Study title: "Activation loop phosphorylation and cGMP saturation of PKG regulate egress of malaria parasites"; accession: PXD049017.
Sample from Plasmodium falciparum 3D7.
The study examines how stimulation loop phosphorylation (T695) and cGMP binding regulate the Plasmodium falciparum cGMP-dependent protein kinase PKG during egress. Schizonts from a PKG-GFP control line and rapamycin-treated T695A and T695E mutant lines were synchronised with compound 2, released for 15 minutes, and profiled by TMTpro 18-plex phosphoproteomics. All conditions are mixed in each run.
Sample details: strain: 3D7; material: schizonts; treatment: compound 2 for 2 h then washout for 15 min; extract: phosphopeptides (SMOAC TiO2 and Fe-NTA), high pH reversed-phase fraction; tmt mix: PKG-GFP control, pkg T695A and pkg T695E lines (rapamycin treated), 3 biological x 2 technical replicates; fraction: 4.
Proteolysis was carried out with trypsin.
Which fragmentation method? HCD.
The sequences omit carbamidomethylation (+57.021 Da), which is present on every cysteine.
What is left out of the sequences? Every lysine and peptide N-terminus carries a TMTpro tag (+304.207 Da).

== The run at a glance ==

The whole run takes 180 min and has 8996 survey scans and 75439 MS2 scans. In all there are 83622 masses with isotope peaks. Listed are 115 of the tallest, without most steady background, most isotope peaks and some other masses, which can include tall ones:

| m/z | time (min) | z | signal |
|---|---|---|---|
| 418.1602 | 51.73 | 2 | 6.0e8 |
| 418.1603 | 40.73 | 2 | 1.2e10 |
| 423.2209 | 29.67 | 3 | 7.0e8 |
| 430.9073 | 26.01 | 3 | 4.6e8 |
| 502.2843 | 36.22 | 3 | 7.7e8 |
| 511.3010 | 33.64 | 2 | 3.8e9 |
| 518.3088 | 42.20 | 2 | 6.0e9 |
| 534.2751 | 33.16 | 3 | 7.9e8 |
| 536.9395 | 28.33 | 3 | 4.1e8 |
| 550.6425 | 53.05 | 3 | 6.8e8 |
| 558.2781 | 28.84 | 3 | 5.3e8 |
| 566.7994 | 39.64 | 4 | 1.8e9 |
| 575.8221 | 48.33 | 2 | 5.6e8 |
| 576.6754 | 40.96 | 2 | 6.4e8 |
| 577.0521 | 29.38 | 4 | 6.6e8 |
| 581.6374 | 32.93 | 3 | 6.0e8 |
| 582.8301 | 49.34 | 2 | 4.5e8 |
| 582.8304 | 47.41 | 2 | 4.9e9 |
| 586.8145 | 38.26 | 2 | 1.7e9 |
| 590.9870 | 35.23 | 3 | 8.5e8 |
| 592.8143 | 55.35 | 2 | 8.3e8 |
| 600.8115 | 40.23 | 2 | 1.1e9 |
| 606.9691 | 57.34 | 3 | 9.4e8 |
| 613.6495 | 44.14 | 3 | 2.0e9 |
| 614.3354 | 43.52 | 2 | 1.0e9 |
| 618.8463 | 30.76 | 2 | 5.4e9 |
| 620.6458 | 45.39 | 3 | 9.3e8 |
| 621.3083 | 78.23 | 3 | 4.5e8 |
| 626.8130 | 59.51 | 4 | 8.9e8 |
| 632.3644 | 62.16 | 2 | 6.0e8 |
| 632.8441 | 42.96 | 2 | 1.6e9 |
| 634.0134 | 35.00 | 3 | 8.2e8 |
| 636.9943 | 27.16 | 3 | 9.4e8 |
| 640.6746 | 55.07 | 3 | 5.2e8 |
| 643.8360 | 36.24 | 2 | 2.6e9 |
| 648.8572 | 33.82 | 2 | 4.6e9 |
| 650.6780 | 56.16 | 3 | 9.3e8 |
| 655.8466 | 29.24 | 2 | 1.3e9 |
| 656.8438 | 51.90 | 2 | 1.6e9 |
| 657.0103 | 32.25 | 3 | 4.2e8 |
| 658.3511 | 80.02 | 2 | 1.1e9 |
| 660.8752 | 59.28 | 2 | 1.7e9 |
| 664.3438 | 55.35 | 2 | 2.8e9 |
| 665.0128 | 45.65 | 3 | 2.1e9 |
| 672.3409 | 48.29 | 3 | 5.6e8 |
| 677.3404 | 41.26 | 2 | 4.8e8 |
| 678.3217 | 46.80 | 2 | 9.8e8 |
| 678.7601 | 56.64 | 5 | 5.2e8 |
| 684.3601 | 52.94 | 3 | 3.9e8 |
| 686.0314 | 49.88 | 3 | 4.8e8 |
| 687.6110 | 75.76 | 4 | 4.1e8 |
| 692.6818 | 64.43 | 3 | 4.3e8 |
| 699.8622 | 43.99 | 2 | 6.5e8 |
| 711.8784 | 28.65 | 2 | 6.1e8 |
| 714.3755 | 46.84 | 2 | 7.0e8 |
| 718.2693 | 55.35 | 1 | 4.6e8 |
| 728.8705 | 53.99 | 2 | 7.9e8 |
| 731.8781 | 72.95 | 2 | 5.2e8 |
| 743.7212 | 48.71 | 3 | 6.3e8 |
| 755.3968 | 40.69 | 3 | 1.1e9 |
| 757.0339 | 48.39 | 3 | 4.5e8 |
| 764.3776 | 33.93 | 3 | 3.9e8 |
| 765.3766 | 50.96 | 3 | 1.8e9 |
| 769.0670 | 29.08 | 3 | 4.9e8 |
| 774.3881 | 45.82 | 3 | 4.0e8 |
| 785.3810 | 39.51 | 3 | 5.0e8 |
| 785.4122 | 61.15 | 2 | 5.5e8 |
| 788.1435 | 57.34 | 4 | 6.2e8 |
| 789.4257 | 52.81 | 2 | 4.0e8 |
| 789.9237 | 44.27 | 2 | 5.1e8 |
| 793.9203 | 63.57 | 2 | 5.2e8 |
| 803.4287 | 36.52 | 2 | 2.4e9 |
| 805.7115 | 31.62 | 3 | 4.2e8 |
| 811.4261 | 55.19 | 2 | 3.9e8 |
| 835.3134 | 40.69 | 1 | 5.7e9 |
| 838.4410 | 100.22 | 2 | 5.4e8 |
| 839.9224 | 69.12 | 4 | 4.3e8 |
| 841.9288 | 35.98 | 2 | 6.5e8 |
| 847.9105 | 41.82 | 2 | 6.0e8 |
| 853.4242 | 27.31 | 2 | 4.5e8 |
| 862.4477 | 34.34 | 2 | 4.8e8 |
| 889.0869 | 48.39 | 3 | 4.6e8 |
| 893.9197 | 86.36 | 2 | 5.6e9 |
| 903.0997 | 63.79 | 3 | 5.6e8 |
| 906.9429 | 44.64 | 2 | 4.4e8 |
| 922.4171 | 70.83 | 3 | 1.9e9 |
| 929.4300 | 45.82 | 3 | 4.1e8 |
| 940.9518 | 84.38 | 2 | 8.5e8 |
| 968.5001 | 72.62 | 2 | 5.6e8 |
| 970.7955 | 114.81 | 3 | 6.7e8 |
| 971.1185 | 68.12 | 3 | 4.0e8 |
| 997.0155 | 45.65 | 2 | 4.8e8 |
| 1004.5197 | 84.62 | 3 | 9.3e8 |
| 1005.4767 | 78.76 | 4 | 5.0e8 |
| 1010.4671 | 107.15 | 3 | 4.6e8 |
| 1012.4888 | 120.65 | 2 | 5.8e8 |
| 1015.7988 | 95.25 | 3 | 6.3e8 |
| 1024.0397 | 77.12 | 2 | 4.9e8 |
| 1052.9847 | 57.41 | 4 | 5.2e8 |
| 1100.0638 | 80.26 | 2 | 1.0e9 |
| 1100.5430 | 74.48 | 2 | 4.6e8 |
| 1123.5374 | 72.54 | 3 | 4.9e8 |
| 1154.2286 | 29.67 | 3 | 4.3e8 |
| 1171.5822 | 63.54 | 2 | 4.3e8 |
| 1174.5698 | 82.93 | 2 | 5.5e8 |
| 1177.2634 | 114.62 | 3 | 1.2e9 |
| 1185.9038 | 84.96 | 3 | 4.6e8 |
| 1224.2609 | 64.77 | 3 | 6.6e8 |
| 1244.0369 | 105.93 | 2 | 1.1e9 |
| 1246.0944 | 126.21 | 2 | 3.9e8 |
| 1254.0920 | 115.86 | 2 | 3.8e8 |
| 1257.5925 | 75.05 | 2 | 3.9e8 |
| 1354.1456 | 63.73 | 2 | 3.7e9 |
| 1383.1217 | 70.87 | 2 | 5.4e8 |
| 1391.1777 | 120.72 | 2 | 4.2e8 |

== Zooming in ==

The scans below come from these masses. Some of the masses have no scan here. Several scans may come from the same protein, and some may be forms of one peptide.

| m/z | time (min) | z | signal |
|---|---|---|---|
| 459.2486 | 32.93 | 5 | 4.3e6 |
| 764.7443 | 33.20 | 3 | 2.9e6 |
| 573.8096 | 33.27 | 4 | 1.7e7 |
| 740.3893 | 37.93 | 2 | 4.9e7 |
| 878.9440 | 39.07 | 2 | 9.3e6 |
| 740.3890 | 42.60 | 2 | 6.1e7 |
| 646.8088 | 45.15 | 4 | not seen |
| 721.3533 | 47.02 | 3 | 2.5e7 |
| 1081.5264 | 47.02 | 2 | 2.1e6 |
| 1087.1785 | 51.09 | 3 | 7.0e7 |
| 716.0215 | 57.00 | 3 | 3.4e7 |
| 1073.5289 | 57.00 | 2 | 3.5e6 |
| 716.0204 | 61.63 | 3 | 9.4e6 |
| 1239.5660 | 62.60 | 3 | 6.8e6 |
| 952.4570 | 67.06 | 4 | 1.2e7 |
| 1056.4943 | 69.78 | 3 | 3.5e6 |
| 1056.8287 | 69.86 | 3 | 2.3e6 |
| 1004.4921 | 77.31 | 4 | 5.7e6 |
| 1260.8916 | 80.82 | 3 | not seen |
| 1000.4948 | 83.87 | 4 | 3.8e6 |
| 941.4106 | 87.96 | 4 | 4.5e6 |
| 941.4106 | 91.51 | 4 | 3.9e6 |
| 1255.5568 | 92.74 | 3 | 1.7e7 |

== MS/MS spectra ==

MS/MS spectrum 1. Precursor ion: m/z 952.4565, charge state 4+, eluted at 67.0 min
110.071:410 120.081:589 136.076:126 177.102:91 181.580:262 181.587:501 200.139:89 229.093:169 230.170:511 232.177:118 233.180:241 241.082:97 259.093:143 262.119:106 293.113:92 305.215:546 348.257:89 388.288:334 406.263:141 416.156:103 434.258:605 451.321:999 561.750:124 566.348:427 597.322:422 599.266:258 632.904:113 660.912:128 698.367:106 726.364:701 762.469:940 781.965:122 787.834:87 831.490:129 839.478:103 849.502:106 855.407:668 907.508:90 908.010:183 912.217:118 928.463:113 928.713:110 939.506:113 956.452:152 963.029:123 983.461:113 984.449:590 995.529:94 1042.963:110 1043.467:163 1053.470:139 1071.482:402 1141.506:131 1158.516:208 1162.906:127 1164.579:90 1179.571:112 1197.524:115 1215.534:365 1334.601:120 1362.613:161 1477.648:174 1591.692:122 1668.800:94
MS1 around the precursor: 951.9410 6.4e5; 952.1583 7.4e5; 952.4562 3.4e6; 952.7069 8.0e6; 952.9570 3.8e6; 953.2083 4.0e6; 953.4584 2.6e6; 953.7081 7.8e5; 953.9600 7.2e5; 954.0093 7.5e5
Candidate: EYEEESSGFNNIQHDNTM(ox)KS(ph)PVDK
Confidence: 80%
Lower-ranked matches: EYEEESSGFNNIQHDNT(ph)M(ox)KSPVDK (20%)
Positional isomers that this scan does not fully resolve.
From: J domain-containing protein (PF3D7_1142100, Q8IHU4)
Fragment annotation (top candidate): 451.321 y1, 566.348 y2, 762.469 y4, 434.258 b1, 597.322 b2, 726.364 b3, 855.407 b4, 984.449 b5, 1071.482 b6, 1158.516 b7, 1215.534 b8, 1362.613 b9, 831.490 y5-H3PO4, 939.506 y11-H3PO4^2, 1053.470 b6-H2O, 1197.524 b8-H2O, 1141.506 b17-NH3^2, 406.263 a1, 698.367 a3, 956.452 a5, 1334.601 a9, 229.093 int NN, 241.082 int EE-H2O, 259.093 int EE, 262.119 int FN, 293.113 int YE, 110.071 imm(H), 120.081 imm(F), 136.076 imm(Y), 305.215 intact tag

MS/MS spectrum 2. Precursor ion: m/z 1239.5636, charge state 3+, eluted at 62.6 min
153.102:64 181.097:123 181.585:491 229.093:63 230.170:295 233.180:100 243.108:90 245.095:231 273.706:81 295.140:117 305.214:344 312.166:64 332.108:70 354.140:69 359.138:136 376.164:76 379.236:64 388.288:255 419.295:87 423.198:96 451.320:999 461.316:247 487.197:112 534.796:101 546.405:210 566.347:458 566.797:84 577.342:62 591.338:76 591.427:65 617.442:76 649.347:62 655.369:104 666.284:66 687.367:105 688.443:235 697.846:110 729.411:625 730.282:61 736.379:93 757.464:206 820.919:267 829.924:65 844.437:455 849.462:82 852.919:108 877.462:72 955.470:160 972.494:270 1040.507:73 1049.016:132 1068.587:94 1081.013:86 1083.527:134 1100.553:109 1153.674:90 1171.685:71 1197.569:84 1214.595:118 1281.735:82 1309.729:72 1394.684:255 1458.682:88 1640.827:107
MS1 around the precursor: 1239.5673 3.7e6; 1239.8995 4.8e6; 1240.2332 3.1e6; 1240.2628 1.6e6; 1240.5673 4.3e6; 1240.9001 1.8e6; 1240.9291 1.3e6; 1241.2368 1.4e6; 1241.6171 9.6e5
Candidate: RINS(ph)M(ox)NNLQSEDLNNDPM(ox)NQQDYDK
Confidence: 99%
From: J domain-containing protein (PF3D7_1142100, Q8IHU4)
Fragment annotation: 451.320 y1, 566.347 y2, 729.411 y3, 844.437 y4, 972.494 y5, 1100.553 y6, 1214.595 y7, 1458.682 y9, 461.316 b1, 688.443 b3, 955.470 y5-NH3, 1083.527 y6-NH3, 1197.569 y7-NH3, 1394.684 y9-CH4SO, 757.464 b4-H3PO4, 379.236 b4-H3PO4^2, 566.797 b7-H3PO4^2, 687.367 b9-H3PO4^2, 852.919 b12-H3PO4^2, 1081.013 b16-H3PO4^2, 546.405 a2, 229.093 int NN, 243.108 int NQ, 245.095 int PM(ox), 332.108 int SED, 359.138 int PM(ox)N, 487.197 int PM(ox)NQ, 730.282 int PM(ox)NQQD, 305.214 intact tag

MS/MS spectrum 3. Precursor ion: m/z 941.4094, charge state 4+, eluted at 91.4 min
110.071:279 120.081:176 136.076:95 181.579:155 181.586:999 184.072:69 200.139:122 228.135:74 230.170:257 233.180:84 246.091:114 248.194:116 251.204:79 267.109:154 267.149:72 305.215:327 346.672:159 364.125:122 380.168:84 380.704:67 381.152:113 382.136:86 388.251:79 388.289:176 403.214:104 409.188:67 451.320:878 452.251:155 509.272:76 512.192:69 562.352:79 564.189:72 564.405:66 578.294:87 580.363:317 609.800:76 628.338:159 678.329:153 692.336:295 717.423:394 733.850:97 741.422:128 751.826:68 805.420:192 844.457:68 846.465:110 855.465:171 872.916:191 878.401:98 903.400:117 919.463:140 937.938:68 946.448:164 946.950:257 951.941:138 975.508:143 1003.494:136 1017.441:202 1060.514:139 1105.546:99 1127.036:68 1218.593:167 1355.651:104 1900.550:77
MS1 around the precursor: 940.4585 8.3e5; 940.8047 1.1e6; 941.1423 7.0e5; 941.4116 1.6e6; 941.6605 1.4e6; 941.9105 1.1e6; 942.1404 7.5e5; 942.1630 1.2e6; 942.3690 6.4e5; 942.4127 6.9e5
Candidate: M(ox)GS(ph)NLNTS(ph)NNMNIFFNQHNEEEHEK
Confidence: 85%
Lower-ranked matches: M(ox)GS(ph)NLNT(ph)SNNMNIFFNQHNEEEHEK (15%)
Positional isomers that this scan does not fully resolve.
From: J domain-containing protein (PF3D7_1142100, Q8IHU4)
Fragment annotation (top candidate): 451.320 y1, 580.363 y2, 717.423 y3, 846.465 y4, 975.508 y5, 1218.593 y7, 609.800 y7^2, 1355.651 y8, 678.329 y8^2, 872.916 y11^2, 946.448 y12^2, 452.251 b1, 509.272 b2, 903.400 b5, 1017.441 b6, 562.352 y2-H2O, 733.850 y9-NH3^2, 937.938 y12-NH3^2, 578.294 b3-H3PO4, 692.336 b4-H3PO4, 805.420 b5-H3PO4, 919.463 b6-H3PO4, 200.139 int NL-CO, 228.135 int NL, 246.091 int NM, 267.109 int EH, 380.168 int NQH, 381.152 int HNE, 409.188 int FFN, 110.071 imm(H), 120.081 imm(F), 305.215 intact tag, 946.950 y12^2+i

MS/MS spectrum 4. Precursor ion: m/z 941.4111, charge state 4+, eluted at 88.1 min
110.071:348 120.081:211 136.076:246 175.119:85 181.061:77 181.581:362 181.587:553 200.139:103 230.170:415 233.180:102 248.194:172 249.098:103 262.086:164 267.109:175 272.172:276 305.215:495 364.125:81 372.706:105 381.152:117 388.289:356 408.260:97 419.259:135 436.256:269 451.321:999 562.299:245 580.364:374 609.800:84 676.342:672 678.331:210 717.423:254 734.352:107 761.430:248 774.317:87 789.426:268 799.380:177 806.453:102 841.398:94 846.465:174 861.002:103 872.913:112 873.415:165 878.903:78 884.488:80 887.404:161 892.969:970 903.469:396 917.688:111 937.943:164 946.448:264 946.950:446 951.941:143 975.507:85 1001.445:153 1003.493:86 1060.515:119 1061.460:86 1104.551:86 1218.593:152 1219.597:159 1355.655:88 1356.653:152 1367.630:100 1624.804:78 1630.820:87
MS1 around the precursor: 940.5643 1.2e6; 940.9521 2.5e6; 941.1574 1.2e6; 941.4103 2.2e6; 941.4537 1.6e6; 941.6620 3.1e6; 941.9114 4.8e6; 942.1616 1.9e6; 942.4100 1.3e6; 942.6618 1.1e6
Same precursor as scan 3, but 3 min earlier. A modification may sit on another residue here, which would move the fragments between the two sites. Shared peaks include scan 3's y4, y5, y7, y7^2, y8, y8^2, y11^2 and y12^2.
Candidate: MGS(ph)NLNTS(ph)NNM(ox)NIFFNQHNEEEHEK
Confidence: 85%
Lower-ranked matches: MGS(ph)NLNT(ph)SNNM(ox)NIFFNQHNEEEHEK (10%)
Positional isomers that this scan does not fully resolve.
From: J domain-containing protein (PF3D7_1142100, Q8IHU4)
Fragment annotation (top candidate): 451.321 y1, 580.364 y2, 717.423 y3, 846.465 y4, 975.507 y5, 1104.551 y6, 1218.593 y7, 609.800 y7^2, 1355.655 y8, 678.331 y8^2, 799.380 y10^2, 872.913 y11^2, 946.448 y12^2, 436.256 b1, 774.317 b4, 887.404 b5, 1001.445 b6, 937.943 y12-NH3^2, 562.299 b3-H3PO4, 676.342 b4-H3PO4, 789.426 b5-H3PO4, 903.469 b6-H3PO4, 408.260 a1, 249.098 int EH-H2O, 262.086 int NM(ox), 267.109 int EH, 381.152 int HNE, 110.071 imm(H), 120.081 imm(F), 305.215 intact tag, 873.415 y11^2+i, 946.950 y12^2+i, 1219.597 y7+i

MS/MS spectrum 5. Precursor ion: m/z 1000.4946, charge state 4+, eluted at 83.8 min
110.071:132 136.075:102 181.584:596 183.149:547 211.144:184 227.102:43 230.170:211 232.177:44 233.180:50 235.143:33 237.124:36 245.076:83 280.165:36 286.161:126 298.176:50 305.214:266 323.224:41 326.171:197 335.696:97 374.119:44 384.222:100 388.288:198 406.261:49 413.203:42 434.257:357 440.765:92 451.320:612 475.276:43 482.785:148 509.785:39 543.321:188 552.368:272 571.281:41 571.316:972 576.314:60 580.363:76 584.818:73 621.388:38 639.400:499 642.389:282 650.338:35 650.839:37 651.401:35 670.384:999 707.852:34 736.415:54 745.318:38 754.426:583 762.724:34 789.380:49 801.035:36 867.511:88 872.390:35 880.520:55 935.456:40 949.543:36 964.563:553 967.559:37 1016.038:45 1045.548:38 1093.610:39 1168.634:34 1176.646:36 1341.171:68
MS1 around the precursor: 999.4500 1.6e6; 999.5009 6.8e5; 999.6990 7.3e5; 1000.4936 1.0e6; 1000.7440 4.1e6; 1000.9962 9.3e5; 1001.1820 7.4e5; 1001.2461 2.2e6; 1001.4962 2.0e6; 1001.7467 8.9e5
Candidate: EHVPLSSNMDS(ph)NKGNTYVDEEPIDSTK
Confidence: 50%
Lower-ranked matches: EHVPLSSNMDSNKGNT(ph)YVDEEPIDSTK (30%); EHVPLSSNMDSNKGNTY(ph)VDEEPIDSTK (15%)
Positional isomers that this scan does not fully resolve.
From: J domain-containing protein (PF3D7_1142100, Q8IHU4)
Fragment annotation (top candidate): 451.320 y1, 552.368 y2, 639.400 y3, 754.426 y4, 867.511 y5, 964.563 y6, 482.785 y6^2, 1093.610 y7, 434.257 b1, 571.316 b2, 286.161 b2^2, 670.384 b3, 335.696 b3^2, 384.222 b4^2, 880.520 b5, 440.765 b5^2, 967.559 b6, 1168.634 b8, 584.818 b8^2, 650.338 b9^2, 707.852 b10^2, 621.388 y3-H2O, 736.415 y4-H2O, 949.543 b6-H2O, 475.276 b6-H2O^2, 406.261 a1, 543.321 a2, 642.389 a3, 183.149 int PL-CO, 211.144 int PL, 227.102 int EP, 245.076 int DE, 280.165 int PLS-H2O, 298.176 int PLS, 326.171 int PID, 374.119 int DEE, 413.203 int PIDS, 110.071 imm(H), 136.075 imm(Y), 305.214 intact tag, 650.839 b9^2+i

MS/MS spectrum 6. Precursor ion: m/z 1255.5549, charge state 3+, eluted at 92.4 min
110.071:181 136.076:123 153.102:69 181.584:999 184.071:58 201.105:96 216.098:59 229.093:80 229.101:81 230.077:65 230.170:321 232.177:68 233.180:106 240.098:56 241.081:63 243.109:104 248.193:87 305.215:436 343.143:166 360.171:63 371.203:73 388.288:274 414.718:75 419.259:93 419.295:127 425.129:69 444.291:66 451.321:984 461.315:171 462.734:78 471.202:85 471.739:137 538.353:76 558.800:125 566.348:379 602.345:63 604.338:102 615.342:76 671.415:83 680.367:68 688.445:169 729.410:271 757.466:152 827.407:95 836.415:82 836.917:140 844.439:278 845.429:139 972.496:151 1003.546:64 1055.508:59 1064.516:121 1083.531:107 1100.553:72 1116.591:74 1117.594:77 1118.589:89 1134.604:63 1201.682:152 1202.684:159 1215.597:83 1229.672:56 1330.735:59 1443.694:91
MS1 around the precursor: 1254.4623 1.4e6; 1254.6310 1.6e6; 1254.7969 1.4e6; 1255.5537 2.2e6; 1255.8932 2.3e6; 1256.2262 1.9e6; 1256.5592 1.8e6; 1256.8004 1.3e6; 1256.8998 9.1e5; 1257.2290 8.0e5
Against scan 2, this peptide measures about 47.97 Da heavier. Shared peaks include that scan's b1, b3, y1, y2, y3, y4, y5 and y6.
Candidate: RINS(ph)MNNLQS(ph)EDLNNDPMNQQDYDK
Confidence: 99%
From: J domain-containing protein (PF3D7_1142100, Q8IHU4)
Fragment annotation: 451.321 y1, 566.348 y2, 729.410 y3, 844.439 y4, 972.496 y5, 1100.553 y6, 461.315 b1, 688.445 b3, 827.407 y4-NH3, 1083.531 y6-NH3, 671.415 b3-NH3, 757.466 b4-H3PO4, 1116.591 b7-H3PO4, 558.800 b7-H3PO4^2, 1229.672 b8-H3PO4, 615.342 b8-H3PO4^2, 343.143 int PMN, 471.202 int PMNQ, 136.076 imm(Y), 305.215 intact tag, 1117.594 b7-H3PO4+i, 1118.589 b7-H3PO4+2i

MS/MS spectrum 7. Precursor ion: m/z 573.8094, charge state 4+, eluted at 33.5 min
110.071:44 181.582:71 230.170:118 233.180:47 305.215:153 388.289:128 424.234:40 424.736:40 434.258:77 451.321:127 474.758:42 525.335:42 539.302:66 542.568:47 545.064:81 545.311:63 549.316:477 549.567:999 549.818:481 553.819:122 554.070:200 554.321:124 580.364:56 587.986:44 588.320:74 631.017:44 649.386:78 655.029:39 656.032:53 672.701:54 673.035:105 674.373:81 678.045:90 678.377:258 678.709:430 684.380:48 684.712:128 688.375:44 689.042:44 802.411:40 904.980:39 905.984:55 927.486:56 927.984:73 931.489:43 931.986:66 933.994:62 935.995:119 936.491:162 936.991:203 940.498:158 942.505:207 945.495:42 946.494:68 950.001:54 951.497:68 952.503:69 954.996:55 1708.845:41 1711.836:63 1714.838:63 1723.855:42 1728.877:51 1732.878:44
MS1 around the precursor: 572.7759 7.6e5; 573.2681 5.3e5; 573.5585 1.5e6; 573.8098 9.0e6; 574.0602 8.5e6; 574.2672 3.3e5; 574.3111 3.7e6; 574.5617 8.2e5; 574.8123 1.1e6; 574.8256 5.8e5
Candidate: EQEREHKS(ph)EK
Confidence: 90%
From: J domain-containing protein (PF3D7_1142100, Q8IHU4)
Fragment annotation: 451.321 y1, 580.364 y2, 434.258 b1, 424.234 b4^2, 649.386 y3-H3PO4, 549.316 precursor-H3PO4^4, 110.071 imm(H), 305.215 intact tag, 424.736 b4^2+i, 549.567 precursor-H3PO4^4+i, 549.818 precursor-H3PO4^4+2i

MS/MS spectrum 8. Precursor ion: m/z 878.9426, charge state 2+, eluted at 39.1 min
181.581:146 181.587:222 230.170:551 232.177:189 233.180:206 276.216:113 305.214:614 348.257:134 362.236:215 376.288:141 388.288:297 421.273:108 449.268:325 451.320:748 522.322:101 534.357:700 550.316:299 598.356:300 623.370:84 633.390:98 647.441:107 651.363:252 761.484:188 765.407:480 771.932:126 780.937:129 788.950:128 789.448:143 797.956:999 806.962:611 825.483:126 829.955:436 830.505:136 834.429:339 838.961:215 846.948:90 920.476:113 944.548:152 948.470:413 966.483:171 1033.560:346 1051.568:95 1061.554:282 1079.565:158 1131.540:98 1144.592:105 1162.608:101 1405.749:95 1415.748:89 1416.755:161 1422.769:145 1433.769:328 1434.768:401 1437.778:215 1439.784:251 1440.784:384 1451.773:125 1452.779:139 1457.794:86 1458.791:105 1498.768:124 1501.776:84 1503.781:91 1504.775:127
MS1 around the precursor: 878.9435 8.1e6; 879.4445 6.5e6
Candidate: GSTTNS(ph)NIM(ox)K
Confidence: 99%
From: J domain-containing protein (PF3D7_1142100, Q8IHU4)
Fragment annotation: 451.320 y1, 598.356 y2, 825.483 y4, 362.236 b1, 449.268 b2, 550.316 b3, 651.363 b4, 765.407 b5, 534.357 y2-CH4SO, 647.441 y3-CH4SO, 761.484 y4-CH4SO, 834.429 b6-H3PO4, 948.470 b7-H3PO4, 1061.554 b8-H3PO4, 421.273 a2, 522.322 a3, 623.370 a4, 829.955 precursor-H3PO4^2, 846.948 precursor-CH4SO^2, 305.214 intact tag

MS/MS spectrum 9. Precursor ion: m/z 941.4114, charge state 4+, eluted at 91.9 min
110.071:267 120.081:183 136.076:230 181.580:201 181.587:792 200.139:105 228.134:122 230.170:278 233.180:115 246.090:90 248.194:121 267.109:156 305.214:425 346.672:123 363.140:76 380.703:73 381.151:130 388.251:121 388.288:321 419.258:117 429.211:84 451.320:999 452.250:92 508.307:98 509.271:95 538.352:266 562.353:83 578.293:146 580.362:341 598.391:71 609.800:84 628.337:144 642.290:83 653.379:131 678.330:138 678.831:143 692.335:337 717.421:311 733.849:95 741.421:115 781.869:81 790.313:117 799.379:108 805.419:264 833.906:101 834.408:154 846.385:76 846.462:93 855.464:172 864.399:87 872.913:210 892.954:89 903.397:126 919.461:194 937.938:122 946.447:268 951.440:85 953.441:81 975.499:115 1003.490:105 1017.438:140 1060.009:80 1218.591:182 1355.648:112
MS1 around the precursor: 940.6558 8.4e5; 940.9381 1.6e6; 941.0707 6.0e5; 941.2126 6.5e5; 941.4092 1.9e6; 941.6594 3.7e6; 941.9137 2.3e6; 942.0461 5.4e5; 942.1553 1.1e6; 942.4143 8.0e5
The same precursor as scan 4, but 4 min later. A modification may sit on another residue here, which would move the fragments between the two sites. Shared peaks include that scan's y5, y7, y7^2, y8, y8^2, y10^2, y11^2 and y12^2.
Candidate: M(ox)GS(ph)NLNTS(ph)NNMNIFFNQHNEEEHEK
Confidence: 85%
Lower-ranked matches: M(ox)GS(ph)NLNT(ph)SNNMNIFFNQHNEEEHEK (15%)
Positional isomers that this scan does not fully resolve.
From: J domain-containing protein (PF3D7_1142100, Q8IHU4)
Fragment annotation (top candidate): 451.320 y1, 580.362 y2, 717.421 y3, 846.462 y4, 975.499 y5, 1218.591 y7, 609.800 y7^2, 1355.648 y8, 678.330 y8^2, 799.379 y10^2, 872.913 y11^2, 946.447 y12^2, 1060.009 y14^2, 452.250 b1, 509.271 b2, 790.313 b4, 903.397 b5, 1017.438 b6, 562.353 y2-H2O, 733.849 y9-NH3^2, 864.399 y11-NH3^2, 937.938 y12-NH3^2, 578.293 b3-H3PO4, 692.335 b4-H3PO4, 805.419 b5-H3PO4, 919.461 b6-H3PO4, 953.441 b6-CH4SO, 200.139 int NL-CO, 228.134 int NL, 246.090 int NM, 267.109 int EH, 363.140 int HNE-H2O, 381.151 int HNE, 110.071 imm(H), 120.081 imm(F), 305.214 intact tag, 678.831 y8^2+i

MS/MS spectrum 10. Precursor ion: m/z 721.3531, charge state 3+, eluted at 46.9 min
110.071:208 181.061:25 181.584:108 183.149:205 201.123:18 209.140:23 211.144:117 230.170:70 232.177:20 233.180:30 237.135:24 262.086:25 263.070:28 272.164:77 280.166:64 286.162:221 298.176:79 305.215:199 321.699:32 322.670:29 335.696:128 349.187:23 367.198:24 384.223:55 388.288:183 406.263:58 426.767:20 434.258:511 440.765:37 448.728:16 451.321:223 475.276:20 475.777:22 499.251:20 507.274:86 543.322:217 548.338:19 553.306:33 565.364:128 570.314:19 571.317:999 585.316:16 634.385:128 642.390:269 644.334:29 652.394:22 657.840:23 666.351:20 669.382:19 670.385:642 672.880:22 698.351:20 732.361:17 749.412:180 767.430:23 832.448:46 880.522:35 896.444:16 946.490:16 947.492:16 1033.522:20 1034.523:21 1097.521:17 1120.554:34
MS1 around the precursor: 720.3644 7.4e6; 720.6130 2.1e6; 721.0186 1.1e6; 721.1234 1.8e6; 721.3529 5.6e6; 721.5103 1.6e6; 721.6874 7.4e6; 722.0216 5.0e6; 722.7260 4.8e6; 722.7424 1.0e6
Candidate: EHVPLSSNM(ox)DS(ph)NK
Confidence: 99%
From: J domain-containing protein (PF3D7_1142100, Q8IHU4)
Fragment annotation: 451.321 y1, 565.364 y2, 732.361 y3, 434.258 b1, 571.317 b2, 286.162 b2^2, 670.385 b3, 335.696 b3^2, 384.223 b4^2, 880.522 b5, 440.765 b5^2, 548.338 y2-NH3, 634.385 y3-H3PO4, 896.444 y5-H3PO4, 448.728 y5-H3PO4^2, 1097.521 y7-H3PO4, 553.306 b2-H2O, 475.276 b6-H2O^2, 406.263 a1, 543.322 a2, 642.390 a3, 183.149 int PL-CO, 201.123 int LS, 209.140 int HV-CO, 211.144 int PL, 237.135 int HV, 262.086 int NM(ox), 263.070 int M(ox)D, 280.166 int PLS-H2O, 298.176 int PLS, 499.251 int PLSSN, 110.071 imm(H), 305.215 intact tag, 475.777 b6-H2O^2+i

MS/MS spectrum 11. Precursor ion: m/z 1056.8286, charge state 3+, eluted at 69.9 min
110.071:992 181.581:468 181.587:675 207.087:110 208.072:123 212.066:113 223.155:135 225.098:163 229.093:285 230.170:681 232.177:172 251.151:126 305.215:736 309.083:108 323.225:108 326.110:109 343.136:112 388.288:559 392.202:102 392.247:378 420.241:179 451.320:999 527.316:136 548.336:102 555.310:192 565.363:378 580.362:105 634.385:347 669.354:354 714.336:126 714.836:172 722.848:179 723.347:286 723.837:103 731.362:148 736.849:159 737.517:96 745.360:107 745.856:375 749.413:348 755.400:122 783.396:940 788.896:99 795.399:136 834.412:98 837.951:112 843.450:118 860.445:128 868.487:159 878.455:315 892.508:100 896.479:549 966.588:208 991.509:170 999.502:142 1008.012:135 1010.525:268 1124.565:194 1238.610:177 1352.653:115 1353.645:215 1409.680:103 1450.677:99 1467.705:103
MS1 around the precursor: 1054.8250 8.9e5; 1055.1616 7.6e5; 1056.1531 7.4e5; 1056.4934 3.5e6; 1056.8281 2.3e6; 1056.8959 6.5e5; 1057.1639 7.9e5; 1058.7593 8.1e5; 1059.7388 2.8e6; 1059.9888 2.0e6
Candidate: SYNNINNNNHIFNN(deam)NVEDS(ph)NK picked at isotope +1
Confidence: 35%
Lower-ranked matches: SYNNINNNNHIFN(deam)NNVEDS(ph)NK picked at isotope +1 (35%); SYNNINNNNHIFNNN(deam)VEDS(ph)NK picked at isotope +1 (20%); something unlisted (10%)
From: J domain-containing protein (PF3D7_1142100, Q8IHU4)
Fragment annotation (top candidate): 451.320 y1, 565.363 y2, 392.247 b1, 555.310 b2, 669.354 b3, 783.396 b4, 896.479 b5, 1010.525 b6, 1124.565 b7, 1238.610 b8, 1352.653 b9, 745.360 b10^2, 548.336 y2-NH3, 634.385 y3-H3PO4, 749.413 y4-H3PO4, 1467.705 y10-H3PO4, 736.849 b10-NH3^2, 527.316 a2, 755.400 a4, 868.487 a5, 223.155 int HI-CO, 229.093 int NN, 251.151 int HI, 343.136 int NNN, 110.071 imm(H), 305.215 intact tag, 745.856 b10^2+i, 1353.645 b9+i

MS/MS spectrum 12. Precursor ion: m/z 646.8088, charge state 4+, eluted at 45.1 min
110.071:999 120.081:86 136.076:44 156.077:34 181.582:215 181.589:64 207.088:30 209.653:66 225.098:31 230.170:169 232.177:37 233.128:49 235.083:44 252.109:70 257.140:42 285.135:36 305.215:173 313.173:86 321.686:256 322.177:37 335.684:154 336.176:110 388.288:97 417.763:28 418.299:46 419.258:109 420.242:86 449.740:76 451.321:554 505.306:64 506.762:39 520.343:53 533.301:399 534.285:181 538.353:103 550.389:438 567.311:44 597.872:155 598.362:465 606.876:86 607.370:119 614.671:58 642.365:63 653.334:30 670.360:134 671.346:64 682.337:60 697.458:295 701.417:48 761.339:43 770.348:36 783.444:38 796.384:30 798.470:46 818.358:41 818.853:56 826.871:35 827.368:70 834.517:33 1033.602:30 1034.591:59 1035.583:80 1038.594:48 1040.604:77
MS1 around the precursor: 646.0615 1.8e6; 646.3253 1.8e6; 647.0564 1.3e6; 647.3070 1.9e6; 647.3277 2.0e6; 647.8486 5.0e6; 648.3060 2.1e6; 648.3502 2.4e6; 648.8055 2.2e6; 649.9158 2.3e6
Candidate: NNHLN(deam)NS(ph)NNNDNHFVK
Confidence: 70%
Lower-ranked matches: NNHLNN(deam)S(ph)NNNDNHFVK (10%); something unlisted (20%)
From: J domain-containing protein (PF3D7_1142100, Q8IHU4)
Fragment annotation (top candidate): 451.321 y1, 550.389 y2, 697.458 y3, 834.517 y4, 417.763 y4^2, 419.258 b1, 533.301 b2, 670.360 b3, 335.684 b3^2, 783.444 b4, 449.740 b5^2, 506.762 b6^2, 653.334 b3-NH3, 826.871 b12-H3PO4^2, 505.306 a2, 642.365 a3, 252.109 int NH, 257.140 int HF-CO, 285.135 int HF, 110.071 imm(H), 120.081 imm(F), 305.215 intact tag

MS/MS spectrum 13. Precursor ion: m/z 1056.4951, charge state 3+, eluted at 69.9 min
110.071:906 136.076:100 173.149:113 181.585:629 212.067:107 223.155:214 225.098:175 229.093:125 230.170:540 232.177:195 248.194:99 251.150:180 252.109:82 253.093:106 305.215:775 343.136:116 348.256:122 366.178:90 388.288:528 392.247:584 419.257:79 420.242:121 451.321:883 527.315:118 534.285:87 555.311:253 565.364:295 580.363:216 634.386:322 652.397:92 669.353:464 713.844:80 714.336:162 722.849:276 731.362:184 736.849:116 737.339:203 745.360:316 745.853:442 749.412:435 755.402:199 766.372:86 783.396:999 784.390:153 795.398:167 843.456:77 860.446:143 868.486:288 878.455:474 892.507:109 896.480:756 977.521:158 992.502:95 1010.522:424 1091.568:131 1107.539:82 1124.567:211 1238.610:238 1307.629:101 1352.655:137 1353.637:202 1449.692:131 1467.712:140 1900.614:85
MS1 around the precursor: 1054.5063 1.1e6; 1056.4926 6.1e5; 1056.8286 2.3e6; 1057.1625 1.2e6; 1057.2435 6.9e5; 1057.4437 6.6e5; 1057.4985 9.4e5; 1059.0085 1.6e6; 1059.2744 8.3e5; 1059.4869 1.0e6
Candidate: SYNNINNNNHIFNN(deam)NVEDS(ph)NK
Confidence: 50%
Lower-ranked matches: SYNNINNNNHIFN(deam)NNVEDS(ph)NK (30%); something unlisted (20%)
From: J domain-containing protein (PF3D7_1142100, Q8IHU4)
Fragment annotation (top candidate): 451.321 y1, 565.364 y2, 392.247 b1, 555.311 b2, 669.353 b3, 783.396 b4, 896.480 b5, 1010.522 b6, 1124.567 b7, 1238.610 b8, 1352.655 b9, 745.360 b10^2, 634.386 y3-H3PO4, 749.412 y4-H3PO4, 977.521 y6-H3PO4, 1091.568 y7-H3PO4, 1467.712 y10-H3PO4, 766.372 b4-NH3, 1107.539 b7-NH3, 736.849 b10-NH3^2, 527.315 a2, 755.402 a4, 868.486 a5, 223.155 int HI-CO, 229.093 int NN, 251.150 int HI, 252.109 int NH, 343.136 int NNN, 110.071 imm(H), 136.076 imm(Y), 305.215 intact tag

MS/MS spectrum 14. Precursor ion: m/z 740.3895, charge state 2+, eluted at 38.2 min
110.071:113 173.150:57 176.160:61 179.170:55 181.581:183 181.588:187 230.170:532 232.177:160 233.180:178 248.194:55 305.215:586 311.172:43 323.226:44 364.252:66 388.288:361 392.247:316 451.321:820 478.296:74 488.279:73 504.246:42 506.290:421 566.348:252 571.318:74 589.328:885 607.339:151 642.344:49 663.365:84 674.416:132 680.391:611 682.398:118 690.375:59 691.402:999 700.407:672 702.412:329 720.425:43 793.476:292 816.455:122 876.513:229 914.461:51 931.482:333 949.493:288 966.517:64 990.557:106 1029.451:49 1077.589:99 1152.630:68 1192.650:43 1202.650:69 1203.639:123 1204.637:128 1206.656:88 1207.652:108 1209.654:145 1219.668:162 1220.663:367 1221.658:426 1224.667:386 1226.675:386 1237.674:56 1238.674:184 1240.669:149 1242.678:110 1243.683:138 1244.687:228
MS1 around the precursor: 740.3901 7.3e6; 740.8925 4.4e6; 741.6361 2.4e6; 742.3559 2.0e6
Candidate: SNT(ph)INDK
Confidence: 99%
From: J domain-containing protein (PF3D7_1142100, Q8IHU4)
Fragment annotation: 451.321 y1, 566.348 y2, 680.391 y3, 793.476 y4, 392.247 b1, 506.290 b2, 1029.451 b6, 663.365 y3-NH3, 876.513 y5-H3PO4, 990.557 y6-H3PO4, 488.279 b2-H2O, 589.328 b3-H3PO4, 702.412 b4-H3PO4, 816.455 b5-H3PO4, 931.482 b6-H3PO4, 364.252 a1, 478.296 a2, 691.402 precursor-H3PO4^2, 305.215 intact tag

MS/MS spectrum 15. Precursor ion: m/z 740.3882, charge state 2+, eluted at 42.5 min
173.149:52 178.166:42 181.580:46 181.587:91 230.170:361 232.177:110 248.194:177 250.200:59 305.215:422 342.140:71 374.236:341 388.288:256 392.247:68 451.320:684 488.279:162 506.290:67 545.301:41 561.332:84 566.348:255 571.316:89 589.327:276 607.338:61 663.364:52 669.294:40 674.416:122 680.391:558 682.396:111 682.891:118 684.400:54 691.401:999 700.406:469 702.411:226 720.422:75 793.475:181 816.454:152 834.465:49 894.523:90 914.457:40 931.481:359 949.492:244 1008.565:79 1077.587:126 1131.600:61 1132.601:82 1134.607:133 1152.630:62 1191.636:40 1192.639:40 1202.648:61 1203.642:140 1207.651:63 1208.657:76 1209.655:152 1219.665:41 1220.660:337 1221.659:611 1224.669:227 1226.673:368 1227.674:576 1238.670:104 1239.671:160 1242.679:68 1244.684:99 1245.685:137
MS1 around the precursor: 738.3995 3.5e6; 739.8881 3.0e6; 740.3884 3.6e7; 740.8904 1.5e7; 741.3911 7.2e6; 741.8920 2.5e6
Same precursor as scan 14, but 4 min later. A modification may sit on another residue here, which would move the fragments between the two sites. Shared peaks include that scan's y1, y2, y3 and y4.
Candidate: S(ph)NTINDK
Confidence: 95%
From: J domain-containing protein (PF3D7_1142100, Q8IHU4)
Fragment annotation: 451.320 y1, 566.348 y2, 680.391 y3, 793.475 y4, 894.523 y5, 1008.565 y6, 663.364 y3-NH3, 488.279 b2-H3PO4, 589.327 b3-H3PO4, 669.294 b3-H2O, 702.411 b4-H3PO4, 816.454 b5-H3PO4, 931.481 b6-H3PO4, 691.401 precursor-H3PO4^2, 305.215 intact tag

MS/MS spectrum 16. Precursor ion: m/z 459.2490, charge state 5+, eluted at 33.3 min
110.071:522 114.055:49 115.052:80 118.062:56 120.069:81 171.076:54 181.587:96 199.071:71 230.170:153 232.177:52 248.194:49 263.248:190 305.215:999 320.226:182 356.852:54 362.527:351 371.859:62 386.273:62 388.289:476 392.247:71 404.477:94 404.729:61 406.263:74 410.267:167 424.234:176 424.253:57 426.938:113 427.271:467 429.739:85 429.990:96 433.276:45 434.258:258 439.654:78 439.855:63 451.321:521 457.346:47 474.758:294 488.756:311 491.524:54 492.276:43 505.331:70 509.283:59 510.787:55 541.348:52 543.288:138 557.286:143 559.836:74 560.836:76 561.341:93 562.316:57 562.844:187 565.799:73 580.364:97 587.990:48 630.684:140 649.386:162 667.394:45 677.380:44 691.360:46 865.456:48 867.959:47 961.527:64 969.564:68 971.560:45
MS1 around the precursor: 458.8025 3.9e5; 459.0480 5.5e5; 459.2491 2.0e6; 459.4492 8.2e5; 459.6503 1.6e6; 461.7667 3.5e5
The same neutral mass as scan 7, in a different charge state and at about the same time. The peaks in common include that scan's b1, b4^2, y1 and y2.
Candidate: EQEREHKS(ph)EK
Confidence: 99%
From: J domain-containing protein (PF3D7_1142100, Q8IHU4)
Fragment annotation: 451.321 y1, 580.364 y2, 434.258 b1, 562.316 b2, 691.360 b3, 424.234 b4^2, 488.756 b5^2, 557.286 b6^2, 371.859 b6^3, 649.386 y3-H3PO4, 541.348 y4-H3PO4^2, 406.263 a1, 439.654 precursor-H3PO4^5, 110.071 imm(H), 305.215 intact tag, 439.855 precursor-H3PO4^5+i

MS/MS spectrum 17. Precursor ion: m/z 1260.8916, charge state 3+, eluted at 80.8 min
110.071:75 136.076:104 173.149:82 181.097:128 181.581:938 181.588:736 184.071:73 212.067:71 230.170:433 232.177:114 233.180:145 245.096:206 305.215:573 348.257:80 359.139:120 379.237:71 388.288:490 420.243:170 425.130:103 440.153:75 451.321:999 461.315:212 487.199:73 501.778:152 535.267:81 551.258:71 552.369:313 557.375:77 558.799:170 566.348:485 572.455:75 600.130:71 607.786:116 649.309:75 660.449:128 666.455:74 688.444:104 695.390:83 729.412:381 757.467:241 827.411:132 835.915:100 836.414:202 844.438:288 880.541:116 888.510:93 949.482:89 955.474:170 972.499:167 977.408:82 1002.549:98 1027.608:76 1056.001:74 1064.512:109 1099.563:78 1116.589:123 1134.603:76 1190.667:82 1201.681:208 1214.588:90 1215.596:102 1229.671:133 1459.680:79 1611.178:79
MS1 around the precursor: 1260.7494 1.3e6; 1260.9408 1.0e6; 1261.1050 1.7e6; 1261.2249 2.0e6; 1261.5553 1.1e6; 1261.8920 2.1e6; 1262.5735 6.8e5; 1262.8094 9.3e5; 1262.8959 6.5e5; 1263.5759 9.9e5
Against scan 2, this peptide measures about 63.98 Da heavier. Shared peaks include scan 2's b1, b3, y1, y2, y3, y4 and y5.
Candidate: RINS(ph)MNNLQS(ph)EDLNNDPM(ox)NQQDYDK
Confidence: 99%
From: J domain-containing protein (PF3D7_1142100, Q8IHU4)
Fragment annotation: 451.321 y1, 566.348 y2, 729.412 y3, 844.438 y4, 972.499 y5, 461.315 b1, 688.444 b3, 607.786 b7^2, 827.411 y4-NH3, 955.474 y5-NH3, 557.375 b2-NH3, 757.467 b4-H3PO4, 379.237 b4-H3PO4^2, 888.510 b5-H3PO4, 1002.549 b6-H3PO4, 501.778 b6-H3PO4^2, 1116.589 b7-H3PO4, 558.799 b7-H3PO4^2, 1229.671 b8-H3PO4, 660.449 a3, 359.139 int PM(ox)N, 487.199 int PM(ox)NQ, 136.076 imm(Y), 305.215 intact tag

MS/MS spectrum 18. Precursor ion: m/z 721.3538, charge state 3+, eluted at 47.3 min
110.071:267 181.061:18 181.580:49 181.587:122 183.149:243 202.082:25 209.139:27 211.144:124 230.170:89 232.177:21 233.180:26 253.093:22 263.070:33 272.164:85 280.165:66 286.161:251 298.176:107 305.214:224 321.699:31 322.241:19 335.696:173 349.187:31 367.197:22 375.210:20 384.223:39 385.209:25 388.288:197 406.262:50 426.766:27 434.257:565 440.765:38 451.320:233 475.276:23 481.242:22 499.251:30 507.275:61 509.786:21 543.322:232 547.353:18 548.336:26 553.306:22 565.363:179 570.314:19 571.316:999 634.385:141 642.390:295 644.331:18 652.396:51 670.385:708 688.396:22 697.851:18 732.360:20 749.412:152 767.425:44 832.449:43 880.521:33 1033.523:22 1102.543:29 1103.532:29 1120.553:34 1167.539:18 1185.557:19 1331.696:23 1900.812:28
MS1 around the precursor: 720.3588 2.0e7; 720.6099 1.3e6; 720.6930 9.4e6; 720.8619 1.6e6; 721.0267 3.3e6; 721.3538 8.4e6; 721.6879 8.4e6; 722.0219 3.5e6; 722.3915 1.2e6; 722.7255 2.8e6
Same precursor as scan 10 and at about the same time. Recurring here: that scan's b3, b3^2, b4^2, b5, b5^2, y1, y2 and y3.
Candidate: EHVPLSSNM(ox)DS(ph)NK
Confidence: 80%
Lower-ranked matches: EHVPLS(ph)SNM(ox)DSNK (15%)
Positional isomers that this scan does not fully resolve.
From: J domain-containing protein (PF3D7_1142100, Q8IHU4)
Fragment annotation (top candidate): 451.320 y1, 565.363 y2, 732.360 y3, 434.257 b1, 571.316 b2, 286.161 b2^2, 670.385 b3, 335.696 b3^2, 384.223 b4^2, 880.521 b5, 440.765 b5^2, 547.353 y2-H2O, 548.336 y2-NH3, 634.385 y3-H3PO4, 697.851 y10-H3PO4^2, 553.306 b2-H2O, 475.276 b6-H2O^2, 406.262 a1, 543.322 a2, 642.390 a3, 183.149 int PL-CO, 202.082 int SN, 211.144 int PL, 263.070 int M(ox)D, 280.165 int PLS-H2O, 298.176 int PLS, 385.209 int PLSS, 499.251 int PLSSN, 110.071 imm(H), 305.214 intact tag

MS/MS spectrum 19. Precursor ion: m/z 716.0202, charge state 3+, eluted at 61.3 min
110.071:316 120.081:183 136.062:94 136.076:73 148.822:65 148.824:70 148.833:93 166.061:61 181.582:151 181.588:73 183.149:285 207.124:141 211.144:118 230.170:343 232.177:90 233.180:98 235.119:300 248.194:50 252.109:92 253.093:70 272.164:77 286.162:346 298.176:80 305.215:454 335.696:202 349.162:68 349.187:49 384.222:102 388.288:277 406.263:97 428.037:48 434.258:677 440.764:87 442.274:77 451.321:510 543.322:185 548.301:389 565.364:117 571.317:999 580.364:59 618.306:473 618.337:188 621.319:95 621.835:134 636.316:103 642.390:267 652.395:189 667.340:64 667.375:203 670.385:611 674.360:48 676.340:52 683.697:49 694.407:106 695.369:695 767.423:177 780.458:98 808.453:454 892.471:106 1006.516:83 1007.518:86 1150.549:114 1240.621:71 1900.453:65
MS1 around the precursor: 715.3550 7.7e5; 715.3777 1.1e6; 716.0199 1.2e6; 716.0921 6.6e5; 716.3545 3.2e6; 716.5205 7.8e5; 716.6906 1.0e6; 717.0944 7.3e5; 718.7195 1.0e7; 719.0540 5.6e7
Against scan 10, this peptide measures about 16.00 Da lighter. Shared peaks include scan 10's b2, b2^2, b3, b3^2, b4^2, b5^2, y1 and y2.
Candidate: EHVPLS(ph)SNMDSNK
Confidence: 60%
Lower-ranked matches: EHVPLSS(ph)NMDSNK (35%)
Positional isomers that this scan does not fully resolve.
From: J domain-containing protein (PF3D7_1142100, Q8IHU4)
Fragment annotation (top candidate): 451.321 y1, 565.364 y2, 652.395 y3, 434.258 b1, 571.317 b2, 286.162 b2^2, 670.385 b3, 335.696 b3^2, 384.222 b4^2, 440.764 b5^2, 406.263 a1, 543.322 a2, 642.390 a3, 183.149 int PL-CO, 211.144 int PL, 110.071 imm(H), 305.215 intact tag

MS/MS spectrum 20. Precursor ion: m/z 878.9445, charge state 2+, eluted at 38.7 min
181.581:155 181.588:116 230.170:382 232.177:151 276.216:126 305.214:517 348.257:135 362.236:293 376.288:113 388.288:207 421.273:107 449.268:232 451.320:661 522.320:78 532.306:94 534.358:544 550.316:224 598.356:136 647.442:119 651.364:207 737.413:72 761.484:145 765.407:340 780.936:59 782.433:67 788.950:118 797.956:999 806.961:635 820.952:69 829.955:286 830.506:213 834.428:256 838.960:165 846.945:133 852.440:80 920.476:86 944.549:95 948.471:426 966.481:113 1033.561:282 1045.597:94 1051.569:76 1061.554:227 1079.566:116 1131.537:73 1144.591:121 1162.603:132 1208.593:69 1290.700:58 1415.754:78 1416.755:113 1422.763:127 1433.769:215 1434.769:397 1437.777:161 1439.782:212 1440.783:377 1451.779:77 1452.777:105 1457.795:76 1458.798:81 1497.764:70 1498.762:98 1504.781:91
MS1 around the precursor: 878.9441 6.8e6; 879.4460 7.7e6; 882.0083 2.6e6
Same precursor as scan 8 and at about the same time. Recurring here: that scan's b1, b2, b3, b4, b5, y1 and y2.
Candidate: GSTTNS(ph)NIM(ox)K
Confidence: 99%
From: J domain-containing protein (PF3D7_1142100, Q8IHU4)
Fragment annotation: 451.320 y1, 598.356 y2, 362.236 b1, 449.268 b2, 550.316 b3, 651.364 b4, 765.407 b5, 534.358 y2-CH4SO, 647.442 y3-CH4SO, 761.484 y4-CH4SO, 532.306 b3-H2O, 834.428 b6-H3PO4, 948.471 b7-H3PO4, 1061.554 b8-H3PO4, 1208.593 b9-H3PO4, 421.273 a2, 522.320 a3, 737.413 a5, 829.955 precursor-H3PO4^2, 846.945 precursor-CH4SO^2, 305.214 intact tag

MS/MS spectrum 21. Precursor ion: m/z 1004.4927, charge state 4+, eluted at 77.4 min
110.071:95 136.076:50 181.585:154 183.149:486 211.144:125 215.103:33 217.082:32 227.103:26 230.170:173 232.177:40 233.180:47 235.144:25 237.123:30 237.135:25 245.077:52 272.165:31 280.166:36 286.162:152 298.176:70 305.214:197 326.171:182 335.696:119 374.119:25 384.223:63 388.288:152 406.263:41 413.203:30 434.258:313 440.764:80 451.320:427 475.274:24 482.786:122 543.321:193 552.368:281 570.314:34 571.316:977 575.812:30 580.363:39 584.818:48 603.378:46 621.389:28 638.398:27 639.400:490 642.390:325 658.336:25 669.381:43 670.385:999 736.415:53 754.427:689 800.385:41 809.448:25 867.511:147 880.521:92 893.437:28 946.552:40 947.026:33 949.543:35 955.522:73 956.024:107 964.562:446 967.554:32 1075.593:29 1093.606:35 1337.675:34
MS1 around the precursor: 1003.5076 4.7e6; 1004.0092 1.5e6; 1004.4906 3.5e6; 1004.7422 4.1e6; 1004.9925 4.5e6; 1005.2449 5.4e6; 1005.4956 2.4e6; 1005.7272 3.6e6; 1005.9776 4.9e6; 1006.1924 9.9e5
Relative to scan 10, the neutral mass is about 1852.90 Da heavier. Shared peaks include scan 10's b2, b2^2, b3, b3^2, b4^2, b5, b5^2 and y1.
Candidate: EHVPLSSNM(ox)DS(ph)NKGNTYVDEEPIDSTK
Confidence: 50%
Lower-ranked matches: EHVPLSSNM(ox)DSNKGNT(ph)YVDEEPIDSTK (25%); EHVPLSS(ph)NM(ox)DSNKGNTYVDEEPIDSTK (10%); EHVPLSSNM(ox)DSNKGNTY(ph)VDEEPIDSTK (5%)
Positional isomers that this scan does not fully resolve.
From: J domain-containing protein (PF3D7_1142100, Q8IHU4)
Fragment annotation (top candidate): 451.320 y1, 552.368 y2, 639.400 y3, 754.427 y4, 867.511 y5, 964.562 y6, 482.786 y6^2, 1093.606 y7, 1337.675 y9, 434.258 b1, 571.316 b2, 286.162 b2^2, 670.385 b3, 335.696 b3^2, 384.223 b4^2, 880.521 b5, 440.764 b5^2, 967.554 b6, 584.818 b8^2, 658.336 b9^2, 893.437 b18^3, 621.389 y3-H2O, 736.415 y4-H2O, 946.552 y6-H2O, 1075.593 y7-H2O, 949.543 b6-H2O, 475.274 b6-H2O^2, 575.812 b8-H2O^2, 406.263 a1, 543.321 a2, 642.390 a3, 183.149 int PL-CO, 211.144 int PL, 215.103 int VD, 217.082 int DE-CO, 227.103 int EP, 237.135 int HV, 245.077 int DE, 280.166 int PLS-H2O, 298.176 int PLS, 326.171 int PID, 374.119 int DEE, 413.203 int PIDS, 110.071 imm(H), 136.076 imm(Y), 305.214 intact tag

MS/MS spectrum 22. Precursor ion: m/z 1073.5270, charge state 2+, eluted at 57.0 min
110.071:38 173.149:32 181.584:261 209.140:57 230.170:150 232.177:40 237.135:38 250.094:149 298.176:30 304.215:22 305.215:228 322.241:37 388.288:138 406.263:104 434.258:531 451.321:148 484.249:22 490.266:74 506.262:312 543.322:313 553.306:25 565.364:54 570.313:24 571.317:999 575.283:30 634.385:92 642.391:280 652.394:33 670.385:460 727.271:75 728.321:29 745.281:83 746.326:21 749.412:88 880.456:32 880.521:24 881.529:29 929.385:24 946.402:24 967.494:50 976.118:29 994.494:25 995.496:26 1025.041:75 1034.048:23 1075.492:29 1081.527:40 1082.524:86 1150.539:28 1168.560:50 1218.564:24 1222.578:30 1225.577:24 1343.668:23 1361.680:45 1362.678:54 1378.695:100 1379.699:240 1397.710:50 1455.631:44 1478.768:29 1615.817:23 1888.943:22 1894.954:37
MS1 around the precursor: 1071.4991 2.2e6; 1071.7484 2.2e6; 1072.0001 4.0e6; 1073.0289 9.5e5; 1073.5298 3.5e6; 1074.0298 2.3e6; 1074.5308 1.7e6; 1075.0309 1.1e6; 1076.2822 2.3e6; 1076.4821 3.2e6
Compared with scan 10, the neutral mass is about 16.00 Da lighter. Shared peaks include that scan's b1, b2, b3, b5, y1 and y2.
Candidate: EHVPLSSNMDS(ph)NK
Confidence: 95%
From: J domain-containing protein (PF3D7_1142100, Q8IHU4)
Fragment annotation: 451.321 y1, 565.364 y2, 434.258 b1, 571.317 b2, 670.385 b3, 880.521 b5, 634.385 y3-H3PO4, 880.456 y5-H3PO4, 994.494 y6-H3PO4, 1081.527 y7-H3PO4, 1168.560 y8-H3PO4, 1378.695 y10-H3PO4, 553.306 b2-H2O, 406.263 a1, 543.322 a2, 642.391 a3, 209.140 int HV-CO, 237.135 int HV, 298.176 int PLS, 110.071 imm(H), 305.215 intact tag, 995.496 y6-H3PO4+i

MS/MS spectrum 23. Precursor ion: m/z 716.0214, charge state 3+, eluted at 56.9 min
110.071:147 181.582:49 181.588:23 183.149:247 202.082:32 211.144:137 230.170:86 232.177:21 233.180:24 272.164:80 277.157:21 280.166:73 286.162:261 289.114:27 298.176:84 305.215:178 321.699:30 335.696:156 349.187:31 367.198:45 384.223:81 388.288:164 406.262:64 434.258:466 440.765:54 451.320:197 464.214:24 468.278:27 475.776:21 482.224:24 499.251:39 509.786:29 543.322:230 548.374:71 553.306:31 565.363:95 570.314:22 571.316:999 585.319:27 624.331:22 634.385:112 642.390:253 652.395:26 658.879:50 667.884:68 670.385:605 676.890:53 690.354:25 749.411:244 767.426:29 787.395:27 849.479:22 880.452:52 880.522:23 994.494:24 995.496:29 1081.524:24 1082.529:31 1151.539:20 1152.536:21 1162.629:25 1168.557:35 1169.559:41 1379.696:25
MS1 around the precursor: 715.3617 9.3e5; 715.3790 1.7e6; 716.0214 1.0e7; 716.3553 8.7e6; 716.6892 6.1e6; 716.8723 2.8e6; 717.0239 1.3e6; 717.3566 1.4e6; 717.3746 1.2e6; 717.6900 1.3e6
Same neutral mass as scan 22, in a different charge state and at about the same time. Recurring here: scan 22's b1, b2, b3, b5, y1 and y2.
Candidate: EHVPLSSNMDS(ph)NK
Confidence: 98%
From: J domain-containing protein (PF3D7_1142100, Q8IHU4)
Fragment annotation: 451.320 y1, 565.363 y2, 434.258 b1, 571.316 b2, 286.162 b2^2, 670.385 b3, 335.696 b3^2, 384.223 b4^2, 880.522 b5, 440.765 b5^2, 634.385 y3-H3PO4, 749.411 y4-H3PO4, 880.452 y5-H3PO4, 994.494 y6-H3PO4, 1081.524 y7-H3PO4, 1168.557 y8-H3PO4, 553.306 b2-H2O, 277.157 b2-H2O^2, 406.262 a1, 543.322 a2, 642.390 a3, 183.149 int PL-CO, 202.082 int SN, 211.144 int PL, 280.166 int PLS-H2O, 289.114 int SSN, 298.176 int PLS, 499.251 int PLSSN, 110.071 imm(H), 305.215 intact tag, 995.496 y6-H3PO4+i, 1082.529 y7-H3PO4+i, 1169.559 y8-H3PO4+i

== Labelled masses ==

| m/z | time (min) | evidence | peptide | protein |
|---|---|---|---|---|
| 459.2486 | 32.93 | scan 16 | EQEREHKS(ph)EK | J domain-containing protein (Q8IHU4) |
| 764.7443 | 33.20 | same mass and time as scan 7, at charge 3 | EQEREHKS(ph)EK | J domain-containing protein (Q8IHU4) |
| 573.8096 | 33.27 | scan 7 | EQEREHKS(ph)EK | J domain-containing protein (Q8IHU4) |
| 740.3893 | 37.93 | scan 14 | SNT(ph)INDK | J domain-containing protein (Q8IHU4) |
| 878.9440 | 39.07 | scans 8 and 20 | GSTTNS(ph)NIM(ox)K | J domain-containing protein (Q8IHU4) |
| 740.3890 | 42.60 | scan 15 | S(ph)NTINDK | J domain-containing protein (Q8IHU4) |
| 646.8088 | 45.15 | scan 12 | NNHLN(deam)NS(ph)NNNDNHFVK (uncertain) | J domain-containing protein (Q8IHU4) |
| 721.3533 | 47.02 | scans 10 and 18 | EHVPLSSNM(ox)DS(ph)NK | J domain-containing protein (Q8IHU4) |
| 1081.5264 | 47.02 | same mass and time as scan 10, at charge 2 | EHVPLSSNM(ox)DS(ph)NK | J domain-containing protein (Q8IHU4) |
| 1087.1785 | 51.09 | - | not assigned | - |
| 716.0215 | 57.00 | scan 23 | EHVPLSSNMDS(ph)NK | J domain-containing protein (Q8IHU4) |
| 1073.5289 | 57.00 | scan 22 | EHVPLSSNMDS(ph)NK | J domain-containing protein (Q8IHU4) |
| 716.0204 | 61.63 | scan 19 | EHVPLS(ph)SNMDSNK (site uncertain) | J domain-containing protein (Q8IHU4) |
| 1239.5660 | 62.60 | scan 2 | RINS(ph)M(ox)NNLQSEDLNNDPM(ox)NQQDYDK | J domain-containing protein (Q8IHU4) |
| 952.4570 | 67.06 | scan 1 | EYEEESSGFNNIQHDNTM(ox)KS(ph)PVDK (site uncertain) | J domain-containing protein (Q8IHU4) |
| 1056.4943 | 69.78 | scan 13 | SYNNINNNNHIFNN(deam)NVEDS(ph)NK (uncertain) | J domain-containing protein (Q8IHU4) |
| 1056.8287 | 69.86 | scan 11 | SYNNINNNNHIFNN(deam)NVEDS(ph)NK picked at isotope +1 (uncertain) | J domain-containing protein (Q8IHU4) |
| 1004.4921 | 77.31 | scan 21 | EHVPLSSNM(ox)DS(ph)NKGNTYVDEEPIDSTK (site uncertain) | J domain-containing protein (Q8IHU4) |
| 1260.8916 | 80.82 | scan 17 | RINS(ph)MNNLQS(ph)EDLNNDPM(ox)NQQDYDK | J domain-containing protein (Q8IHU4) |
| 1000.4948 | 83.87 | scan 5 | EHVPLSSNMDS(ph)NKGNTYVDEEPIDSTK (site uncertain) | J domain-containing protein (Q8IHU4) |
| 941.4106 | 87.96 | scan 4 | MGS(ph)NLNTS(ph)NNM(ox)NIFFNQHNEEEHEK (site uncertain) | J domain-containing protein (Q8IHU4) |
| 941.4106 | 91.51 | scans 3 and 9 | M(ox)GS(ph)NLNTS(ph)NNMNIFFNQHNEEEHEK (site uncertain) | J domain-containing protein (Q8IHU4) |
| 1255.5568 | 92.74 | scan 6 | RINS(ph)MNNLQS(ph)EDLNNDPMNQQDYDK | J domain-containing protein (Q8IHU4) |

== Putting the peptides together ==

- Scans 1, 2, 3, 4, 5, 6, 7, 8, 9, 10, 11, 12, 13, 14, 15, 16, 17, 18, 19, 20, 21, 22 and 23: 10 peptides of J domain-containing protein (PF3D7_1142100, Q8IHU4). These scans cover residues 569-593, 1598-1618, 1736-1751, 1803-1829, 1898-1921, 2016-2060 and 2109-2115 of its 2738 residues.